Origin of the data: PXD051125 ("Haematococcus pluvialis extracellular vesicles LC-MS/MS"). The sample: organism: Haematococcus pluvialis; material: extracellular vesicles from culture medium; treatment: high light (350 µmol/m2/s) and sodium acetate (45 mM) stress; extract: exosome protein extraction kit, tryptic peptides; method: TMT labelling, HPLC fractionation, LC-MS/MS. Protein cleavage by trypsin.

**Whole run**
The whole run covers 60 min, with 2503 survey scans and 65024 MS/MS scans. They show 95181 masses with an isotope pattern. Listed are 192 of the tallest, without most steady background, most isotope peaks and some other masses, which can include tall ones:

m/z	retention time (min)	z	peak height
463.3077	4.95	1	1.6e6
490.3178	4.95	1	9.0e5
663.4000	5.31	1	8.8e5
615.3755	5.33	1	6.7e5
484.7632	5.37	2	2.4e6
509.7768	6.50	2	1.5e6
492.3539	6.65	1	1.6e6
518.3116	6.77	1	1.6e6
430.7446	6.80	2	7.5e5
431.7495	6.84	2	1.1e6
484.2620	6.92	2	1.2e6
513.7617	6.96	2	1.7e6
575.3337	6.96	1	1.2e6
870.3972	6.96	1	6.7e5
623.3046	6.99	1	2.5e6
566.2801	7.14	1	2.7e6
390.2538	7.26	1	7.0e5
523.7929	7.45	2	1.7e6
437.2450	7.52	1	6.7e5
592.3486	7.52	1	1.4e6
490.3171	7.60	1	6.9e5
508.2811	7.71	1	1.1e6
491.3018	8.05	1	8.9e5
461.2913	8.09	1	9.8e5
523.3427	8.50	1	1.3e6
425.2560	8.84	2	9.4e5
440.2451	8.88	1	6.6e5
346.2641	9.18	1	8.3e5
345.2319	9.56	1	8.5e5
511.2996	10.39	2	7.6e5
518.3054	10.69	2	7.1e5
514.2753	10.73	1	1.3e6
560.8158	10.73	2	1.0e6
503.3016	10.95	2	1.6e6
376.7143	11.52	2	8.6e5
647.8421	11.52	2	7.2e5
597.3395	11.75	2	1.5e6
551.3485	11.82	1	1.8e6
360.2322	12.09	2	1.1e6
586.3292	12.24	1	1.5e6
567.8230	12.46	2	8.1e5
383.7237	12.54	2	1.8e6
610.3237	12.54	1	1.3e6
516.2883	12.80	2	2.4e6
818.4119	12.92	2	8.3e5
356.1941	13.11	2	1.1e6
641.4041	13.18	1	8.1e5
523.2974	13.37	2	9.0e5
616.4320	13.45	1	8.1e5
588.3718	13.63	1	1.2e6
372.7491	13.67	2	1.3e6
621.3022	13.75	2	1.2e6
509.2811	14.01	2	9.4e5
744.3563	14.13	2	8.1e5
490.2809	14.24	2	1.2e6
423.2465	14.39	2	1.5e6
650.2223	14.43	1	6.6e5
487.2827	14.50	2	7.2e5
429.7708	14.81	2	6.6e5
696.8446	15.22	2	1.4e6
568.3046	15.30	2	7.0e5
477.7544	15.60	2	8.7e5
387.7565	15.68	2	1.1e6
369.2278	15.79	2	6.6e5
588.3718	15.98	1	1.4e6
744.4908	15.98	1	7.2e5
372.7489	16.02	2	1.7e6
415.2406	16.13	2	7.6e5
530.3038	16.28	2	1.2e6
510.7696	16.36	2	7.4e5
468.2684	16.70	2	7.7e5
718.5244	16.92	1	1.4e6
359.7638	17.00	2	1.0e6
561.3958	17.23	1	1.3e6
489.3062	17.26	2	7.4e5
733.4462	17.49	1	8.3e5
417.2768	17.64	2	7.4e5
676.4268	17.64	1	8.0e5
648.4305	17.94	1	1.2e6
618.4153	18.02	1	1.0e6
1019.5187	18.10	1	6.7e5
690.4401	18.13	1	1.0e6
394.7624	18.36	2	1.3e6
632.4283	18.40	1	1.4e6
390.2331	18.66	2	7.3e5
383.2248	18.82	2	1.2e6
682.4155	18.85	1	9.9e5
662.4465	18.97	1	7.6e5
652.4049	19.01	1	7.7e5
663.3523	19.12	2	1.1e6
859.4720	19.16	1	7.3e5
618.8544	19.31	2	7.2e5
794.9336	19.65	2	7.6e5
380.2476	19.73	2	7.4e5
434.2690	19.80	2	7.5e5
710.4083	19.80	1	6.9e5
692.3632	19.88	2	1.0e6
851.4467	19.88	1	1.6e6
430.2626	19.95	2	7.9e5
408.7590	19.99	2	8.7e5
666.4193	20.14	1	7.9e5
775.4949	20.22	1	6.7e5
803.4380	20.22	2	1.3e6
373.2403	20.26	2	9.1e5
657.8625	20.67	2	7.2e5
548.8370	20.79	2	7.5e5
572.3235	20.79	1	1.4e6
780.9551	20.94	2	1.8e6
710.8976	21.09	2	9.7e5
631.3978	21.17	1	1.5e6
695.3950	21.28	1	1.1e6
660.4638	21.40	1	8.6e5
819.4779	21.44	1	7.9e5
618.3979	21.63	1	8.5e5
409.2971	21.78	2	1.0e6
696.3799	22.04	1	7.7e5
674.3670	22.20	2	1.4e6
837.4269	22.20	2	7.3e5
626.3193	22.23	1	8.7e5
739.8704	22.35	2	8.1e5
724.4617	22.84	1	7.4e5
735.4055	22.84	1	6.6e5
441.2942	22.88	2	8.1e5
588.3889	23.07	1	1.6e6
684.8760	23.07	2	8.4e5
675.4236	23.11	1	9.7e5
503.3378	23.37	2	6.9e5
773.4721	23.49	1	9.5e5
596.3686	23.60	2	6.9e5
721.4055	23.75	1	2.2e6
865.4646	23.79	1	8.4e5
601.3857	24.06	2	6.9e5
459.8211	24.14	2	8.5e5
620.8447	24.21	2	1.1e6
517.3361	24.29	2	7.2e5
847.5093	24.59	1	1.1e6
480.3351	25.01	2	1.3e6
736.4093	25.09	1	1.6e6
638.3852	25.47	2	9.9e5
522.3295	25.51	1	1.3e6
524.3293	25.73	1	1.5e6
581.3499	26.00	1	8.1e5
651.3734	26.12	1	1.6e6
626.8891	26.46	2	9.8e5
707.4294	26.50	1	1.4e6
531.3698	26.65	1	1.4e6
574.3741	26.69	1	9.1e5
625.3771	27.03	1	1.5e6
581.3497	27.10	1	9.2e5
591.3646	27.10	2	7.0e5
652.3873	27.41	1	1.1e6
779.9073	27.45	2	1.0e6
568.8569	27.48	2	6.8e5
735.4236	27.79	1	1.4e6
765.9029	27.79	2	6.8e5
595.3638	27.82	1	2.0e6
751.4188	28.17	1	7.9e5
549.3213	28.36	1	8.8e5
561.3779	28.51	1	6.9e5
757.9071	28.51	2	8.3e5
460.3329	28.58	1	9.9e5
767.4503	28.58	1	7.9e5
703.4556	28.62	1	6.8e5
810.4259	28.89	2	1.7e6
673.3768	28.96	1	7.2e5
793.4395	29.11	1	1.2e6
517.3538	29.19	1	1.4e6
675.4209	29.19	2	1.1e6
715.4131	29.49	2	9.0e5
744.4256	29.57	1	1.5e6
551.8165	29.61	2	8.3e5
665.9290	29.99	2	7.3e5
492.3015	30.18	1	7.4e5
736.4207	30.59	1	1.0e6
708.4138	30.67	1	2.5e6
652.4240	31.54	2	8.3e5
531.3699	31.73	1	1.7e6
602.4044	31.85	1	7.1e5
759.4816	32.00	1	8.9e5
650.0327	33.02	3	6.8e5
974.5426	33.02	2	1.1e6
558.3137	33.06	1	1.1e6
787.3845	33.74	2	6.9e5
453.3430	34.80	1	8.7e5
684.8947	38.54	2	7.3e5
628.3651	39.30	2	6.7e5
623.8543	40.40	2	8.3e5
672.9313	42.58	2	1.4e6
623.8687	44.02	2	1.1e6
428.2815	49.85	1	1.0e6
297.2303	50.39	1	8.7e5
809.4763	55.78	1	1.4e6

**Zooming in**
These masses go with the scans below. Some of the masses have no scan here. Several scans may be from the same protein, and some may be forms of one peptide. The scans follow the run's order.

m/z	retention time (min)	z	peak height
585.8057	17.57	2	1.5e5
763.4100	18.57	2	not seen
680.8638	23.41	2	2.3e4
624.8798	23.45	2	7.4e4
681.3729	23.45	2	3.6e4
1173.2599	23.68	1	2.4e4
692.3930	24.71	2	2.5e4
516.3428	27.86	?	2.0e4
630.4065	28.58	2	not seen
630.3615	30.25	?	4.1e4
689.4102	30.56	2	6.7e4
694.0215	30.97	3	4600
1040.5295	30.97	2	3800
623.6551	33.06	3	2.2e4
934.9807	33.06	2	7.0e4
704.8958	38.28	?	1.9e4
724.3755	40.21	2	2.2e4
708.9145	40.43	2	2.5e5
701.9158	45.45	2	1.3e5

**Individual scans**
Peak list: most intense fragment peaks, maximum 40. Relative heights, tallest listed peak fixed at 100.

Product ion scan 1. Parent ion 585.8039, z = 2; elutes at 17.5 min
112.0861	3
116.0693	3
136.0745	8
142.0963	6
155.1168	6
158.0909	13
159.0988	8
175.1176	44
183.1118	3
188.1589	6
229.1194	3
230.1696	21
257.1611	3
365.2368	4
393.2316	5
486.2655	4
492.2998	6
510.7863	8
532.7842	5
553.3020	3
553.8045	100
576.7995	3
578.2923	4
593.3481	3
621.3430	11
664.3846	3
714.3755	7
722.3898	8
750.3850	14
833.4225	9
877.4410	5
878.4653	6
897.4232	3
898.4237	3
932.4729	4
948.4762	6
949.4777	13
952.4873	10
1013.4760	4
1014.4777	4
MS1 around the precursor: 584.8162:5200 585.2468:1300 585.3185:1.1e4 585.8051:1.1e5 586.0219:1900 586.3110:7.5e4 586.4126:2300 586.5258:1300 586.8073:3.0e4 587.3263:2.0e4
Rank 1: (+229.16)-YVEEM(+15.99)VR
How sure: 90%
Alternatives: -
Peak identities:
- y1, 175.12
- b1, 393.23
- b2, 492.30
- b3, 621.34
- b4, 750.39
- b5, 897.42
- y1-NH3, 158.09
- y2-NH3, 257.16
- y4-CH4SO, 486.27
- y6-CH4SO, 714.38
- b5-CH4SO, 833.42
- a1, 365.24
- a3, 593.35
- a4, 722.39
- precursor-CH4SO^2, 553.80
- precursor-H2O^2, 576.80
- Imm-R-NH3, 112.09
- Imm-Y, 136.07
- cleaved tag, 230.17
- b5 13C, 898.42

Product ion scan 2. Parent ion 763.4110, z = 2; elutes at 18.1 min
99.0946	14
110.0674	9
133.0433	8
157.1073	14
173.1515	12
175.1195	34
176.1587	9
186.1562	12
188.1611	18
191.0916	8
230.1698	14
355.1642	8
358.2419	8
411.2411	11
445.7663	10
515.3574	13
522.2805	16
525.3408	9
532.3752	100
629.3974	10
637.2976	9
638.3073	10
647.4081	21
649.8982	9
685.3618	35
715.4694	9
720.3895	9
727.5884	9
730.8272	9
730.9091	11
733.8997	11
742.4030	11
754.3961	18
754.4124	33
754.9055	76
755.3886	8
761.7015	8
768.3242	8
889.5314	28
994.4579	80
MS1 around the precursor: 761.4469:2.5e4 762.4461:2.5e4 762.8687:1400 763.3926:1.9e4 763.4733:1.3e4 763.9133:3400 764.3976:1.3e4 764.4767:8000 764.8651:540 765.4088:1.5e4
Rank 1: (+229.16)-YEDEIN(+0.98)K(+229.16)R
How sure: 95%
Alternatives: -
Peak identities:
- y1, 175.12
- y2, 532.38
- y3, 647.41
- y5, 889.53
- b2, 522.28
- b3, 637.30
- b6, 994.46
- y1-H2O, 157.11
- y2-NH3, 515.36
- y3-H2O, 629.40
- precursor-H2O^2, 754.41
- precursor-NH3^2, 754.91
- cleaved tag, 230.17

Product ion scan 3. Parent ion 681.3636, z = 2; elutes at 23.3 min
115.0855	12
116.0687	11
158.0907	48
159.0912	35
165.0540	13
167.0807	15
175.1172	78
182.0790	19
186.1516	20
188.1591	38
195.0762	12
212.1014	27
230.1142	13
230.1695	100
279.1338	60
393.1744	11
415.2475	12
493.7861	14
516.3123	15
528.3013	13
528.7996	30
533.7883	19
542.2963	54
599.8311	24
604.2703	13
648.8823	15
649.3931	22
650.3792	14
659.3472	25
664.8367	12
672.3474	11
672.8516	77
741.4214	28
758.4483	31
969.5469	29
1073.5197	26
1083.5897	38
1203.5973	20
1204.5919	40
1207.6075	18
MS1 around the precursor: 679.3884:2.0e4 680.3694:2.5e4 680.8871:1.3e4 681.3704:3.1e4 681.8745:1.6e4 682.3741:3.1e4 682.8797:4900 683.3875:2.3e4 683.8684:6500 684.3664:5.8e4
Rank 1: (+229.16)-GQWNTQELR as its M+1 isotope
How sure: 45%
Alternatives: -
Peak identities:
- y1, 175.12
- b2, 415.25
- b7, 1073.52
- y1-NH3, 158.09
- precursor-NH3^2, 672.35
- Imm-W, 159.09
- cleaved tag, 230.17
- precursor-NH3^2 13C, 672.85

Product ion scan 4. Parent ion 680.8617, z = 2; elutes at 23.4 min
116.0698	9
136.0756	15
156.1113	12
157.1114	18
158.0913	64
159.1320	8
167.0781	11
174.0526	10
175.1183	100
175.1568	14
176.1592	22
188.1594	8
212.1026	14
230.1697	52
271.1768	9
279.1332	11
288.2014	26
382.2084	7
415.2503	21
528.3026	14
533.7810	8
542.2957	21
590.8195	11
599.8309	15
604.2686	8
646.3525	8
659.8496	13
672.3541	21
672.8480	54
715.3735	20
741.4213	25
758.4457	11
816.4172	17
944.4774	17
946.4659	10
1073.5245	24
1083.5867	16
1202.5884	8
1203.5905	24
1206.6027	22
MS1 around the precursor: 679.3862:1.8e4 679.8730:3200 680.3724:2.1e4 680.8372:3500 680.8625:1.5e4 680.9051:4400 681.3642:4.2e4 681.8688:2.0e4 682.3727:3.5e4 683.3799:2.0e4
Rank 1: (+229.16)-GQWNTQELR
How sure: 99%
Alternatives: -
Peak identities:
- y1, 175.12
- y2, 288.20
- y5, 646.35
- y7, 946.47
- b2, 415.25
- b4, 715.37
- b5, 816.42
- b6, 944.48
- b7, 1073.52
- y1-NH3, 158.09
- y2-NH3, 271.18
- precursor-NH3^2, 672.35
- cleaved tag, 230.17

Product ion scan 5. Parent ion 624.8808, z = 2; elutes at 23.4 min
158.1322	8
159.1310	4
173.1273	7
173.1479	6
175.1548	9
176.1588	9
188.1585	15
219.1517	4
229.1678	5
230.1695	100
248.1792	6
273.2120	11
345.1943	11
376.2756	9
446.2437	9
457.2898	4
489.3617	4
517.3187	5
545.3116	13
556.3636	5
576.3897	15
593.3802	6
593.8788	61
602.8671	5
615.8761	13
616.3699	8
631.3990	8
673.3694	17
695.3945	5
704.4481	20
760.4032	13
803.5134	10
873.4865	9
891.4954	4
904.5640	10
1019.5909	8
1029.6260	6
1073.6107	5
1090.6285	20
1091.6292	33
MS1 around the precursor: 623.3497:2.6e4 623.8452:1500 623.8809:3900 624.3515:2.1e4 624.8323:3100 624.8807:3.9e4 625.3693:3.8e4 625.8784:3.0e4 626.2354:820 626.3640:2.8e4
Rank 1: (+229.16)-DTVQSLK(+229.16)
How sure: 85%
Alternatives: -
Peak identities:
- y1, 376.28
- y2, 489.36
- y3, 576.39
- y4, 704.45
- y5, 803.51
- y6, 904.56
- b1, 345.19
- b2, 446.24
- b3, 545.31
- b4, 673.37
- b5, 760.40
- b6, 873.49
- a3, 517.32
- precursor-H2O^2, 615.88
- precursor-NH3^2, 616.37
- cleaved tag, 230.17

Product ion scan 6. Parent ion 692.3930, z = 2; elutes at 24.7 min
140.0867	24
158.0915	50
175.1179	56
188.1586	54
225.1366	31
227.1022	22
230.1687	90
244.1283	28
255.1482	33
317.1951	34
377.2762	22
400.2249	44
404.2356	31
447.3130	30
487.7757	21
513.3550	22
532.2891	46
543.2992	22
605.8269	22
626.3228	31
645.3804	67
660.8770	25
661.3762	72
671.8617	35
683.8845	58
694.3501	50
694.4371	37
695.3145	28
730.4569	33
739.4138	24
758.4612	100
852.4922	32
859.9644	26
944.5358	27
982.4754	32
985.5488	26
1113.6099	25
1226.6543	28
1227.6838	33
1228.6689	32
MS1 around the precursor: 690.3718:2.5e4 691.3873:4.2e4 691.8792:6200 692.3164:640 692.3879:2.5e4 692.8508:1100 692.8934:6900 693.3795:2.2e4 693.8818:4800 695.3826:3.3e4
Rank 1: (+229.16)-SSQLLPEQPR
How sure: 99%
Alternatives: -
Peak identities:
- y1, 175.12
- y3, 400.22
- y5, 626.32
- y6, 739.41
- y7, 852.49
- b2, 404.24
- b3, 532.29
- b4, 645.38
- b5, 758.46
- y1-NH3, 158.09
- y2-NH3, 255.15
- precursor-NH3^2, 683.88
- cleaved tag, 230.17

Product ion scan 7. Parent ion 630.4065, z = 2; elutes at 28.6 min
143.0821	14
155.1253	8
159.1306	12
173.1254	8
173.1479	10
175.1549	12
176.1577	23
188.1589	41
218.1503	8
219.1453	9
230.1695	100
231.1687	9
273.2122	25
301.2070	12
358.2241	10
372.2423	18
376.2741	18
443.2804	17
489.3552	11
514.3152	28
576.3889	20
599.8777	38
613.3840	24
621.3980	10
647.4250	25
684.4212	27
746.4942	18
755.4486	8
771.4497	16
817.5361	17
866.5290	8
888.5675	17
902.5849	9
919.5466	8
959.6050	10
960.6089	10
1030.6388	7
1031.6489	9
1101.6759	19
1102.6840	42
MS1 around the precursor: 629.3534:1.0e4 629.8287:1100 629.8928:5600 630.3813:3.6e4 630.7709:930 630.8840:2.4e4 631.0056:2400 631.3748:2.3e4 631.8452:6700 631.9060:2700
Rank 1: (+229.16)-AAAAVASIK(+229.16)
How sure: 99%
Alternatives: -
Peak identities:
- y1, 376.27
- y2, 489.36
- y3, 576.39
- y4, 647.43
- y5, 746.49
- y6, 817.54
- y7, 888.57
- y8, 959.61
- b1, 301.21
- b2, 372.24
- b3, 443.28
- b4, 514.32
- b5, 613.38
- b6, 684.42
- b7, 771.45
- b8-H2O, 866.53
- a1, 273.21
- precursor-H2O^2, 621.40
- internal-AA, 143.08
- cleaved tag, 230.17
- y8 13C, 960.61

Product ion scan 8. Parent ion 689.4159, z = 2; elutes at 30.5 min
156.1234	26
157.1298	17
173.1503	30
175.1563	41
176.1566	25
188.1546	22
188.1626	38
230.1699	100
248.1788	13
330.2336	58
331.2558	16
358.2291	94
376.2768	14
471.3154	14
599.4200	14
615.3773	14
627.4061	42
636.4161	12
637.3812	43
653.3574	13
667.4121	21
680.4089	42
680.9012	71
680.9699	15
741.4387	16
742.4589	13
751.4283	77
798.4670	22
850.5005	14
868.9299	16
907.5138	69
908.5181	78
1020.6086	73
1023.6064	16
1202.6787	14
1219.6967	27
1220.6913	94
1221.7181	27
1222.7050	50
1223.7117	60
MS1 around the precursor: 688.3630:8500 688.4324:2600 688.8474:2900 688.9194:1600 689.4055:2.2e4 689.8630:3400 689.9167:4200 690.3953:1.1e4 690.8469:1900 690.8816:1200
Rank 1: (+229.16)-QLGVNGGFK(+229.16)
How sure: 99%
Alternatives: -
Peak identities:
- y1, 376.28
- y4, 637.38
- y5, 751.43
- y6, 850.50
- y7, 907.51
- y8, 1020.61
- b1, 358.23
- b2, 471.32
- b4, 627.41
- b5, 741.44
- b6, 798.47
- a1, 330.23
- precursor-H2O^2, 680.41
- precursor-NH3^2, 680.90
- cleaved tag, 230.17
- y7 13C, 908.52

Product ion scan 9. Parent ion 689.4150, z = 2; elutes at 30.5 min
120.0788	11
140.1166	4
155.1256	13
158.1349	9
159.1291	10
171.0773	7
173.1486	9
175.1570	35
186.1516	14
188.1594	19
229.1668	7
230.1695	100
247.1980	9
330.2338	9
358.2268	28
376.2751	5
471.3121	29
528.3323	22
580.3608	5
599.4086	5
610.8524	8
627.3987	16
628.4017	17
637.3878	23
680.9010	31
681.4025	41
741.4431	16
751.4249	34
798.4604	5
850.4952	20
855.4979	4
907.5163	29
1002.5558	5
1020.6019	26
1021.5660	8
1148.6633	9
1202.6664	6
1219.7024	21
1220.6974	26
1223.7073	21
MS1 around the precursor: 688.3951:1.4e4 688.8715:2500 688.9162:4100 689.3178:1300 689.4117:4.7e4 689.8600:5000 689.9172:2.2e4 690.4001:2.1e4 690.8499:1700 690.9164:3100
Same precursor as scan 8 and at about the same time. Shared peaks include scan 8's b5, b6, y1, y4, y5, y6, y7 and y8.
Rank 1: (+229.16)-QLGVNGGFK(+229.16)
How sure: 99%
Alternatives: -
Peak identities:
- y1, 376.28
- y3, 580.36
- y4, 637.39
- y5, 751.42
- y6, 850.50
- y7, 907.52
- y8, 1020.60
- b1, 358.23
- b2, 471.31
- b3, 528.33
- b4, 627.40
- b5, 741.44
- b6, 798.46
- b7, 855.50
- b8, 1002.56
- a1, 330.23
- a4, 599.41
- precursor-NH3^2, 680.90
- Imm-F, 120.08
- cleaved tag, 230.17
- precursor-NH3^2 13C, 681.40

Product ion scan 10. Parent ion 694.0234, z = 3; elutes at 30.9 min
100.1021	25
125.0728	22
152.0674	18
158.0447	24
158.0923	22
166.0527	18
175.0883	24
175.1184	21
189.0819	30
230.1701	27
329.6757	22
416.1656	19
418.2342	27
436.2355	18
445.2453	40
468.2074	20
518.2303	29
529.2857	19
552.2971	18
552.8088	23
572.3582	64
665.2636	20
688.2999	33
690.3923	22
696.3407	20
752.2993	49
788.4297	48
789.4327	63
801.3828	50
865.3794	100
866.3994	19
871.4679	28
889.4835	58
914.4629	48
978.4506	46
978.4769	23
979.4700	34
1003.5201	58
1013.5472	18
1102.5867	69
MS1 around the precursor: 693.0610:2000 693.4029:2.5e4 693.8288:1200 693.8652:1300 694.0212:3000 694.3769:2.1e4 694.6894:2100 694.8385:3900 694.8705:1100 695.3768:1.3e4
Rank 1: (+229.16)-TQISETNVILSM(+15.99)DNNR
How sure: 99%
Alternatives: -
Peak identities:
- y1, 175.12
- y4, 518.23
- y5, 665.26
- y6, 752.30
- y7, 865.38
- b3, 572.36
- b5, 788.43
- b6, 889.48
- b7, 1003.52
- b8, 1102.59
- y1-NH3, 158.09
- y6-CH4SO, 688.30
- y7-CH4SO, 801.38
- y8-CH4SO, 914.46
- b6-H2O, 871.47
- cleaved tag, 230.17

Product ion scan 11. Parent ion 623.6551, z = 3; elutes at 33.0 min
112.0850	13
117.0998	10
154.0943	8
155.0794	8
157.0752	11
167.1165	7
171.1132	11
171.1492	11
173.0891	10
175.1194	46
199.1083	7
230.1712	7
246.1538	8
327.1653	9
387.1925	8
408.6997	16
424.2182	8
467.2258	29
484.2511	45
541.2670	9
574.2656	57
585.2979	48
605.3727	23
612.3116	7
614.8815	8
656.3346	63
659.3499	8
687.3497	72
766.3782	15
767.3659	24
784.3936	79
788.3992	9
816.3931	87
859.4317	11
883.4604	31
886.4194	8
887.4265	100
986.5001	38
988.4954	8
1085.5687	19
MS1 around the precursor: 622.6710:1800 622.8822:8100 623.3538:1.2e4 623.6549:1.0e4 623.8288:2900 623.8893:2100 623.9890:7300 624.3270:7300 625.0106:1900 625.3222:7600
Rank 1: (+229.16)-NDDLEAVVQATPPDR
How sure: 99%
Alternatives: -
Peak identities:
- y1, 175.12
- y4, 484.25
- y5, 585.30
- y6, 656.33
- y7, 784.39
- y8, 883.46
- b3, 574.27
- b4, 687.35
- b5, 816.39
- b6, 887.43
- b7, 986.50
- b8, 1085.57
- y4-NH3, 467.23
- y7-H2O, 766.38
- y7-NH3, 767.37
- a4, 659.35
- a5, 788.40
- a6, 859.43
- internal-AV, 171.11
- internal-TP, 199.11
- cleaved tag, 230.17

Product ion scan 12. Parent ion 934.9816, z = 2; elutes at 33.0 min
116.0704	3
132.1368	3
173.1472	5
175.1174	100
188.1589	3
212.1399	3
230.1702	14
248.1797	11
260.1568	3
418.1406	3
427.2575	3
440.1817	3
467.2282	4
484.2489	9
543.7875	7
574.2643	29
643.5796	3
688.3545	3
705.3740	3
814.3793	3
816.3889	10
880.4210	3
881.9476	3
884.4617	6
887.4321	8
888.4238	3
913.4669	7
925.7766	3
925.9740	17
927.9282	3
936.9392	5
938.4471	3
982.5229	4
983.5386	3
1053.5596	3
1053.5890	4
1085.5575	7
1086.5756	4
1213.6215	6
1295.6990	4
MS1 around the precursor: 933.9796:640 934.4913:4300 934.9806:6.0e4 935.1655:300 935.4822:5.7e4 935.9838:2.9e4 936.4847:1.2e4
Same neutral mass as scan 11, at another charge and at about the same time. The peaks in common include that scan's b3, b5, b6, b8, y1 and y4.
Rank 1: (+229.16)-NDDLEAVVQATPPDR
How sure: 99%
Alternatives: -
Peak identities:
- y1, 175.12
- y4, 484.25
- y9, 982.52
- y10, 1053.56
- y12, 1295.70
- b3, 574.26
- b5, 816.39
- b6, 887.43
- b8, 1085.56
- b9, 1213.62
- y4-NH3, 467.23
- precursor-H2O^2, 925.97
- cleaved tag, 230.17

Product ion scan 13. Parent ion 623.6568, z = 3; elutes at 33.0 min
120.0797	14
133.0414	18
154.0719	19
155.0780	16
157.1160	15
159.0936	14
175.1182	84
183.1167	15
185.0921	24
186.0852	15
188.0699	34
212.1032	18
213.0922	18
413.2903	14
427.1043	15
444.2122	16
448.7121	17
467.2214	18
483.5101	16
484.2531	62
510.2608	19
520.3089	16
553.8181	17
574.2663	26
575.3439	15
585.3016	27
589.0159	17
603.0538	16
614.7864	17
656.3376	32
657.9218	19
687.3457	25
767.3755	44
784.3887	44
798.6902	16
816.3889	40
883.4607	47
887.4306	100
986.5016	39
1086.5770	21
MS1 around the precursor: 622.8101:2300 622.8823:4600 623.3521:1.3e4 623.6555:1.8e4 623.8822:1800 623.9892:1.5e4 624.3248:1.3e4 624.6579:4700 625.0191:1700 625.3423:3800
The same neutral mass as scan 12, at another charge and at about the same time. The peaks in common include that scan's b3, b5, b6, y1 and y4.
Rank 1: (+229.16)-NDDLEAVVQATPPDR
How sure: 99%
Alternatives: -
Peak identities:
- y1, 175.12
- y4, 484.25
- y5, 585.30
- y6, 656.34
- y7, 784.39
- y8, 883.46
- b3, 574.27
- b4, 687.35
- b5, 816.39
- b6, 887.43
- b7, 986.50
- y4-NH3, 467.22
- y7-NH3, 767.38

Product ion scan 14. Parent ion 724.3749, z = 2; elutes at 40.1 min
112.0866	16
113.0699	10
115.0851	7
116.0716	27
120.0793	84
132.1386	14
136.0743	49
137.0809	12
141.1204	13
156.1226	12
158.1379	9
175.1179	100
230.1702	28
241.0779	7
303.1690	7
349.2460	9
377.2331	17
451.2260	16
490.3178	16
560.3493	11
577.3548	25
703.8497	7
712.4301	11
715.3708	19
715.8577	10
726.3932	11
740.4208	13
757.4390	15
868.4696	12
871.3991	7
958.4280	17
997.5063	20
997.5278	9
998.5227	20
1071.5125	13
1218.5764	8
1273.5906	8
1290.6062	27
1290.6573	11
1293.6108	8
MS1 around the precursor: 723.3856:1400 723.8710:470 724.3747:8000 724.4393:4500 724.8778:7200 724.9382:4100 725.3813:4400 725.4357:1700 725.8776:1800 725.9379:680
Rank 1: (+229.16)-FISYQEFER
How sure: 99%
Alternatives: -
Peak identities:
- y1, 175.12
- y3, 451.23
- y6, 871.40
- y7, 958.43
- y8, 1071.51
- b1, 377.23
- b2, 490.32
- b3, 577.35
- b4, 740.42
- b5, 868.47
- b6, 997.53
- a1, 349.25
- precursor-H2O^2, 715.37
- precursor-NH3^2, 715.86
- Imm-R-NH3, 112.09
- Imm-F, 120.08
- Imm-Y, 136.07
- cleaved tag, 230.17

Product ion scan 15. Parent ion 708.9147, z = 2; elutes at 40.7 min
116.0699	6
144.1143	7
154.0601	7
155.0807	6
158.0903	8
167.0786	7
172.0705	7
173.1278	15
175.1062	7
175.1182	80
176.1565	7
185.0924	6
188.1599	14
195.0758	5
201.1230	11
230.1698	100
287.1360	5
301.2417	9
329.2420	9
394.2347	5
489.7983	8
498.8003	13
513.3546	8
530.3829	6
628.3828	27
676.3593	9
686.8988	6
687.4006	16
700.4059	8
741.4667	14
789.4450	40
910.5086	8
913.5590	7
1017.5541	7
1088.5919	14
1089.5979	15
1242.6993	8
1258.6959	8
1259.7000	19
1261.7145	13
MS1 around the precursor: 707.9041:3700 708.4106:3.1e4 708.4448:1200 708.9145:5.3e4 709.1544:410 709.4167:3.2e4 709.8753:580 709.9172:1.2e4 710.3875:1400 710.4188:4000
Rank 1: (+229.16)-VALDLATTVER
How sure: 99%
Alternatives: -
Peak identities:
- y1, 175.12
- y6, 676.36
- y7, 789.45
- y9, 1017.55
- y10, 1088.59
- b1, 329.24
- b3, 513.35
- b4, 628.38
- b5, 741.47
- b7, 913.56
- b10, 1242.70
- y1-NH3, 158.09
- y2-NH3, 287.14
- a1, 301.24
- precursor-NH3^2, 700.41
- internal-TV-CO, 173.13
- internal-TV, 201.12
- cleaved tag, 230.17
- y10 13C, 1089.60

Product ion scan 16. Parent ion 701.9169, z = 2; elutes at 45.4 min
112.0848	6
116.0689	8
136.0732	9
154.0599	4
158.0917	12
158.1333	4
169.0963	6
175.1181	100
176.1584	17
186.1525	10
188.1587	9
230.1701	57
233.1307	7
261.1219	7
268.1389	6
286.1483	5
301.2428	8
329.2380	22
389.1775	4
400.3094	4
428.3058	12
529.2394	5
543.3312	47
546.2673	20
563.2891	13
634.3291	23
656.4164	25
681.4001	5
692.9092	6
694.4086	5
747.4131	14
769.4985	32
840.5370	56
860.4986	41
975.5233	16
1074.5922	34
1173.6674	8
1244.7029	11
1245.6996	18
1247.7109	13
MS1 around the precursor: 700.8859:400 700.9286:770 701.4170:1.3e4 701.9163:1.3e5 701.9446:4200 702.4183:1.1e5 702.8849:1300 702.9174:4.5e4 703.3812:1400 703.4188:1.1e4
Rank 1: (+229.16)-VVDLLAPYQR
How sure: 99%
Alternatives: -
Peak identities:
- y1, 175.12
- y4, 563.29
- y5, 634.33
- y6, 747.41
- y7, 860.50
- y8, 975.52
- y9, 1074.59
- b1, 329.24
- b2, 428.31
- b3, 543.33
- b4, 656.42
- b5, 769.50
- b6, 840.54
- y1-NH3, 158.09
- y2-NH3, 286.15
- y4-NH3, 546.27
- a1, 301.24
- a2, 400.31
- precursor-H2O^2, 692.91
- internal-AP, 169.10
- internal-PY, 261.12
- Imm-Y, 136.07
- cleaved tag, 230.17

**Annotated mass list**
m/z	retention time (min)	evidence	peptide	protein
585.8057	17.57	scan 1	(+229.16)-YVEEM(+15.99)VR	Putative tocopherol O-methyltransferase, chloroplastic (A0A6A0AAA3)
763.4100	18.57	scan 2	(+229.16)-YEDEIN(+0.98)K(+229.16)R	KRT1 of Homo sapiens (or a close relative), a contaminant
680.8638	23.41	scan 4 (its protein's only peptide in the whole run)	(+229.16)-GQWNTQELR	Small subunit ribosomal protein S1 (A0A699YZ62) (rests on one peptide)
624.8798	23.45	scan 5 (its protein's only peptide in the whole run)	(+229.16)-DTVQSLK(+229.16)	HMG (High mobility group) box (A0A699Z903) (rests on one peptide)
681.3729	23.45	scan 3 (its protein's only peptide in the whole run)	(+229.16)-GQWNTQELR as its M+1 isotope (only a guess)	Small subunit ribosomal protein S1 (A0A699YZ62), if the peptide is right (rests on one peptide)
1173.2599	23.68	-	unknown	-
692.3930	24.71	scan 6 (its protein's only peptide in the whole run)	(+229.16)-SSQLLPEQPR	Ribosomal_S10 domain-containing protein (A0A699ZEA0) (rests on one peptide)
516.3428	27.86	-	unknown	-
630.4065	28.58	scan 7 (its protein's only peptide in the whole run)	(+229.16)-AAAAVASIK(+229.16)	Uncharacterized protein (A0A699YRT6) (rests on one peptide)
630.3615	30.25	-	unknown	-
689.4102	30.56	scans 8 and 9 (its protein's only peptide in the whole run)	(+229.16)-QLGVNGGFK(+229.16)	Small ribosomal subunit protein uS17 (A0A6A0ADS0) (rests on one peptide)
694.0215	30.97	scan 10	(+229.16)-TQISETNVILSM(+15.99)DNNR	KRT1 of Homo sapiens (or a close relative), a contaminant
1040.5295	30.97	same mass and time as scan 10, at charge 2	(+229.16)-TQISETNVILSM(+15.99)DNNR	KRT1 of Homo sapiens (or a close relative), a contaminant
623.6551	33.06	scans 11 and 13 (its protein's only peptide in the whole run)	(+229.16)-NDDLEAVVQATPPDR	Ketopantoate reductase N-terminal domain-containing protein (A0A699YVW4) (rests on one peptide)
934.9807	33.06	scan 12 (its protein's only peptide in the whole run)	(+229.16)-NDDLEAVVQATPPDR	Ketopantoate reductase N-terminal domain-containing protein (A0A699YVW4) (rests on one peptide)
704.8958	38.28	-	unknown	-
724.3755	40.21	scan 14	(+229.16)-FISYQEFER	Putative tocopherol O-methyltransferase, chloroplastic (A0A6A0AAA3)
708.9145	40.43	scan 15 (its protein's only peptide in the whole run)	(+229.16)-VALDLATTVER	non-specific serine/threonine protein kinase (A0A699Z726) (rests on one peptide)
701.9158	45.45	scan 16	(+229.16)-VVDLLAPYQR	ATP synthase subunit beta (A0A699Z1C8)

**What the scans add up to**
- Scans 1 and 14: 2 peptides of Putative tocopherol O-methyltransferase, chloroplastic (HaLaN_27964, A0A6A0AAA3, Haematococcus lacustris). These scans cover residues 209-215 and 259-267 of its 351 residues.
- Scans 2 and 10: 2 peptides of Keratin, type II cytoskeletal 1 (KRT1, P04264, Homo sapiens), a common contaminant. These scans cover residues 270-277 and 328-343 of its 644 residues.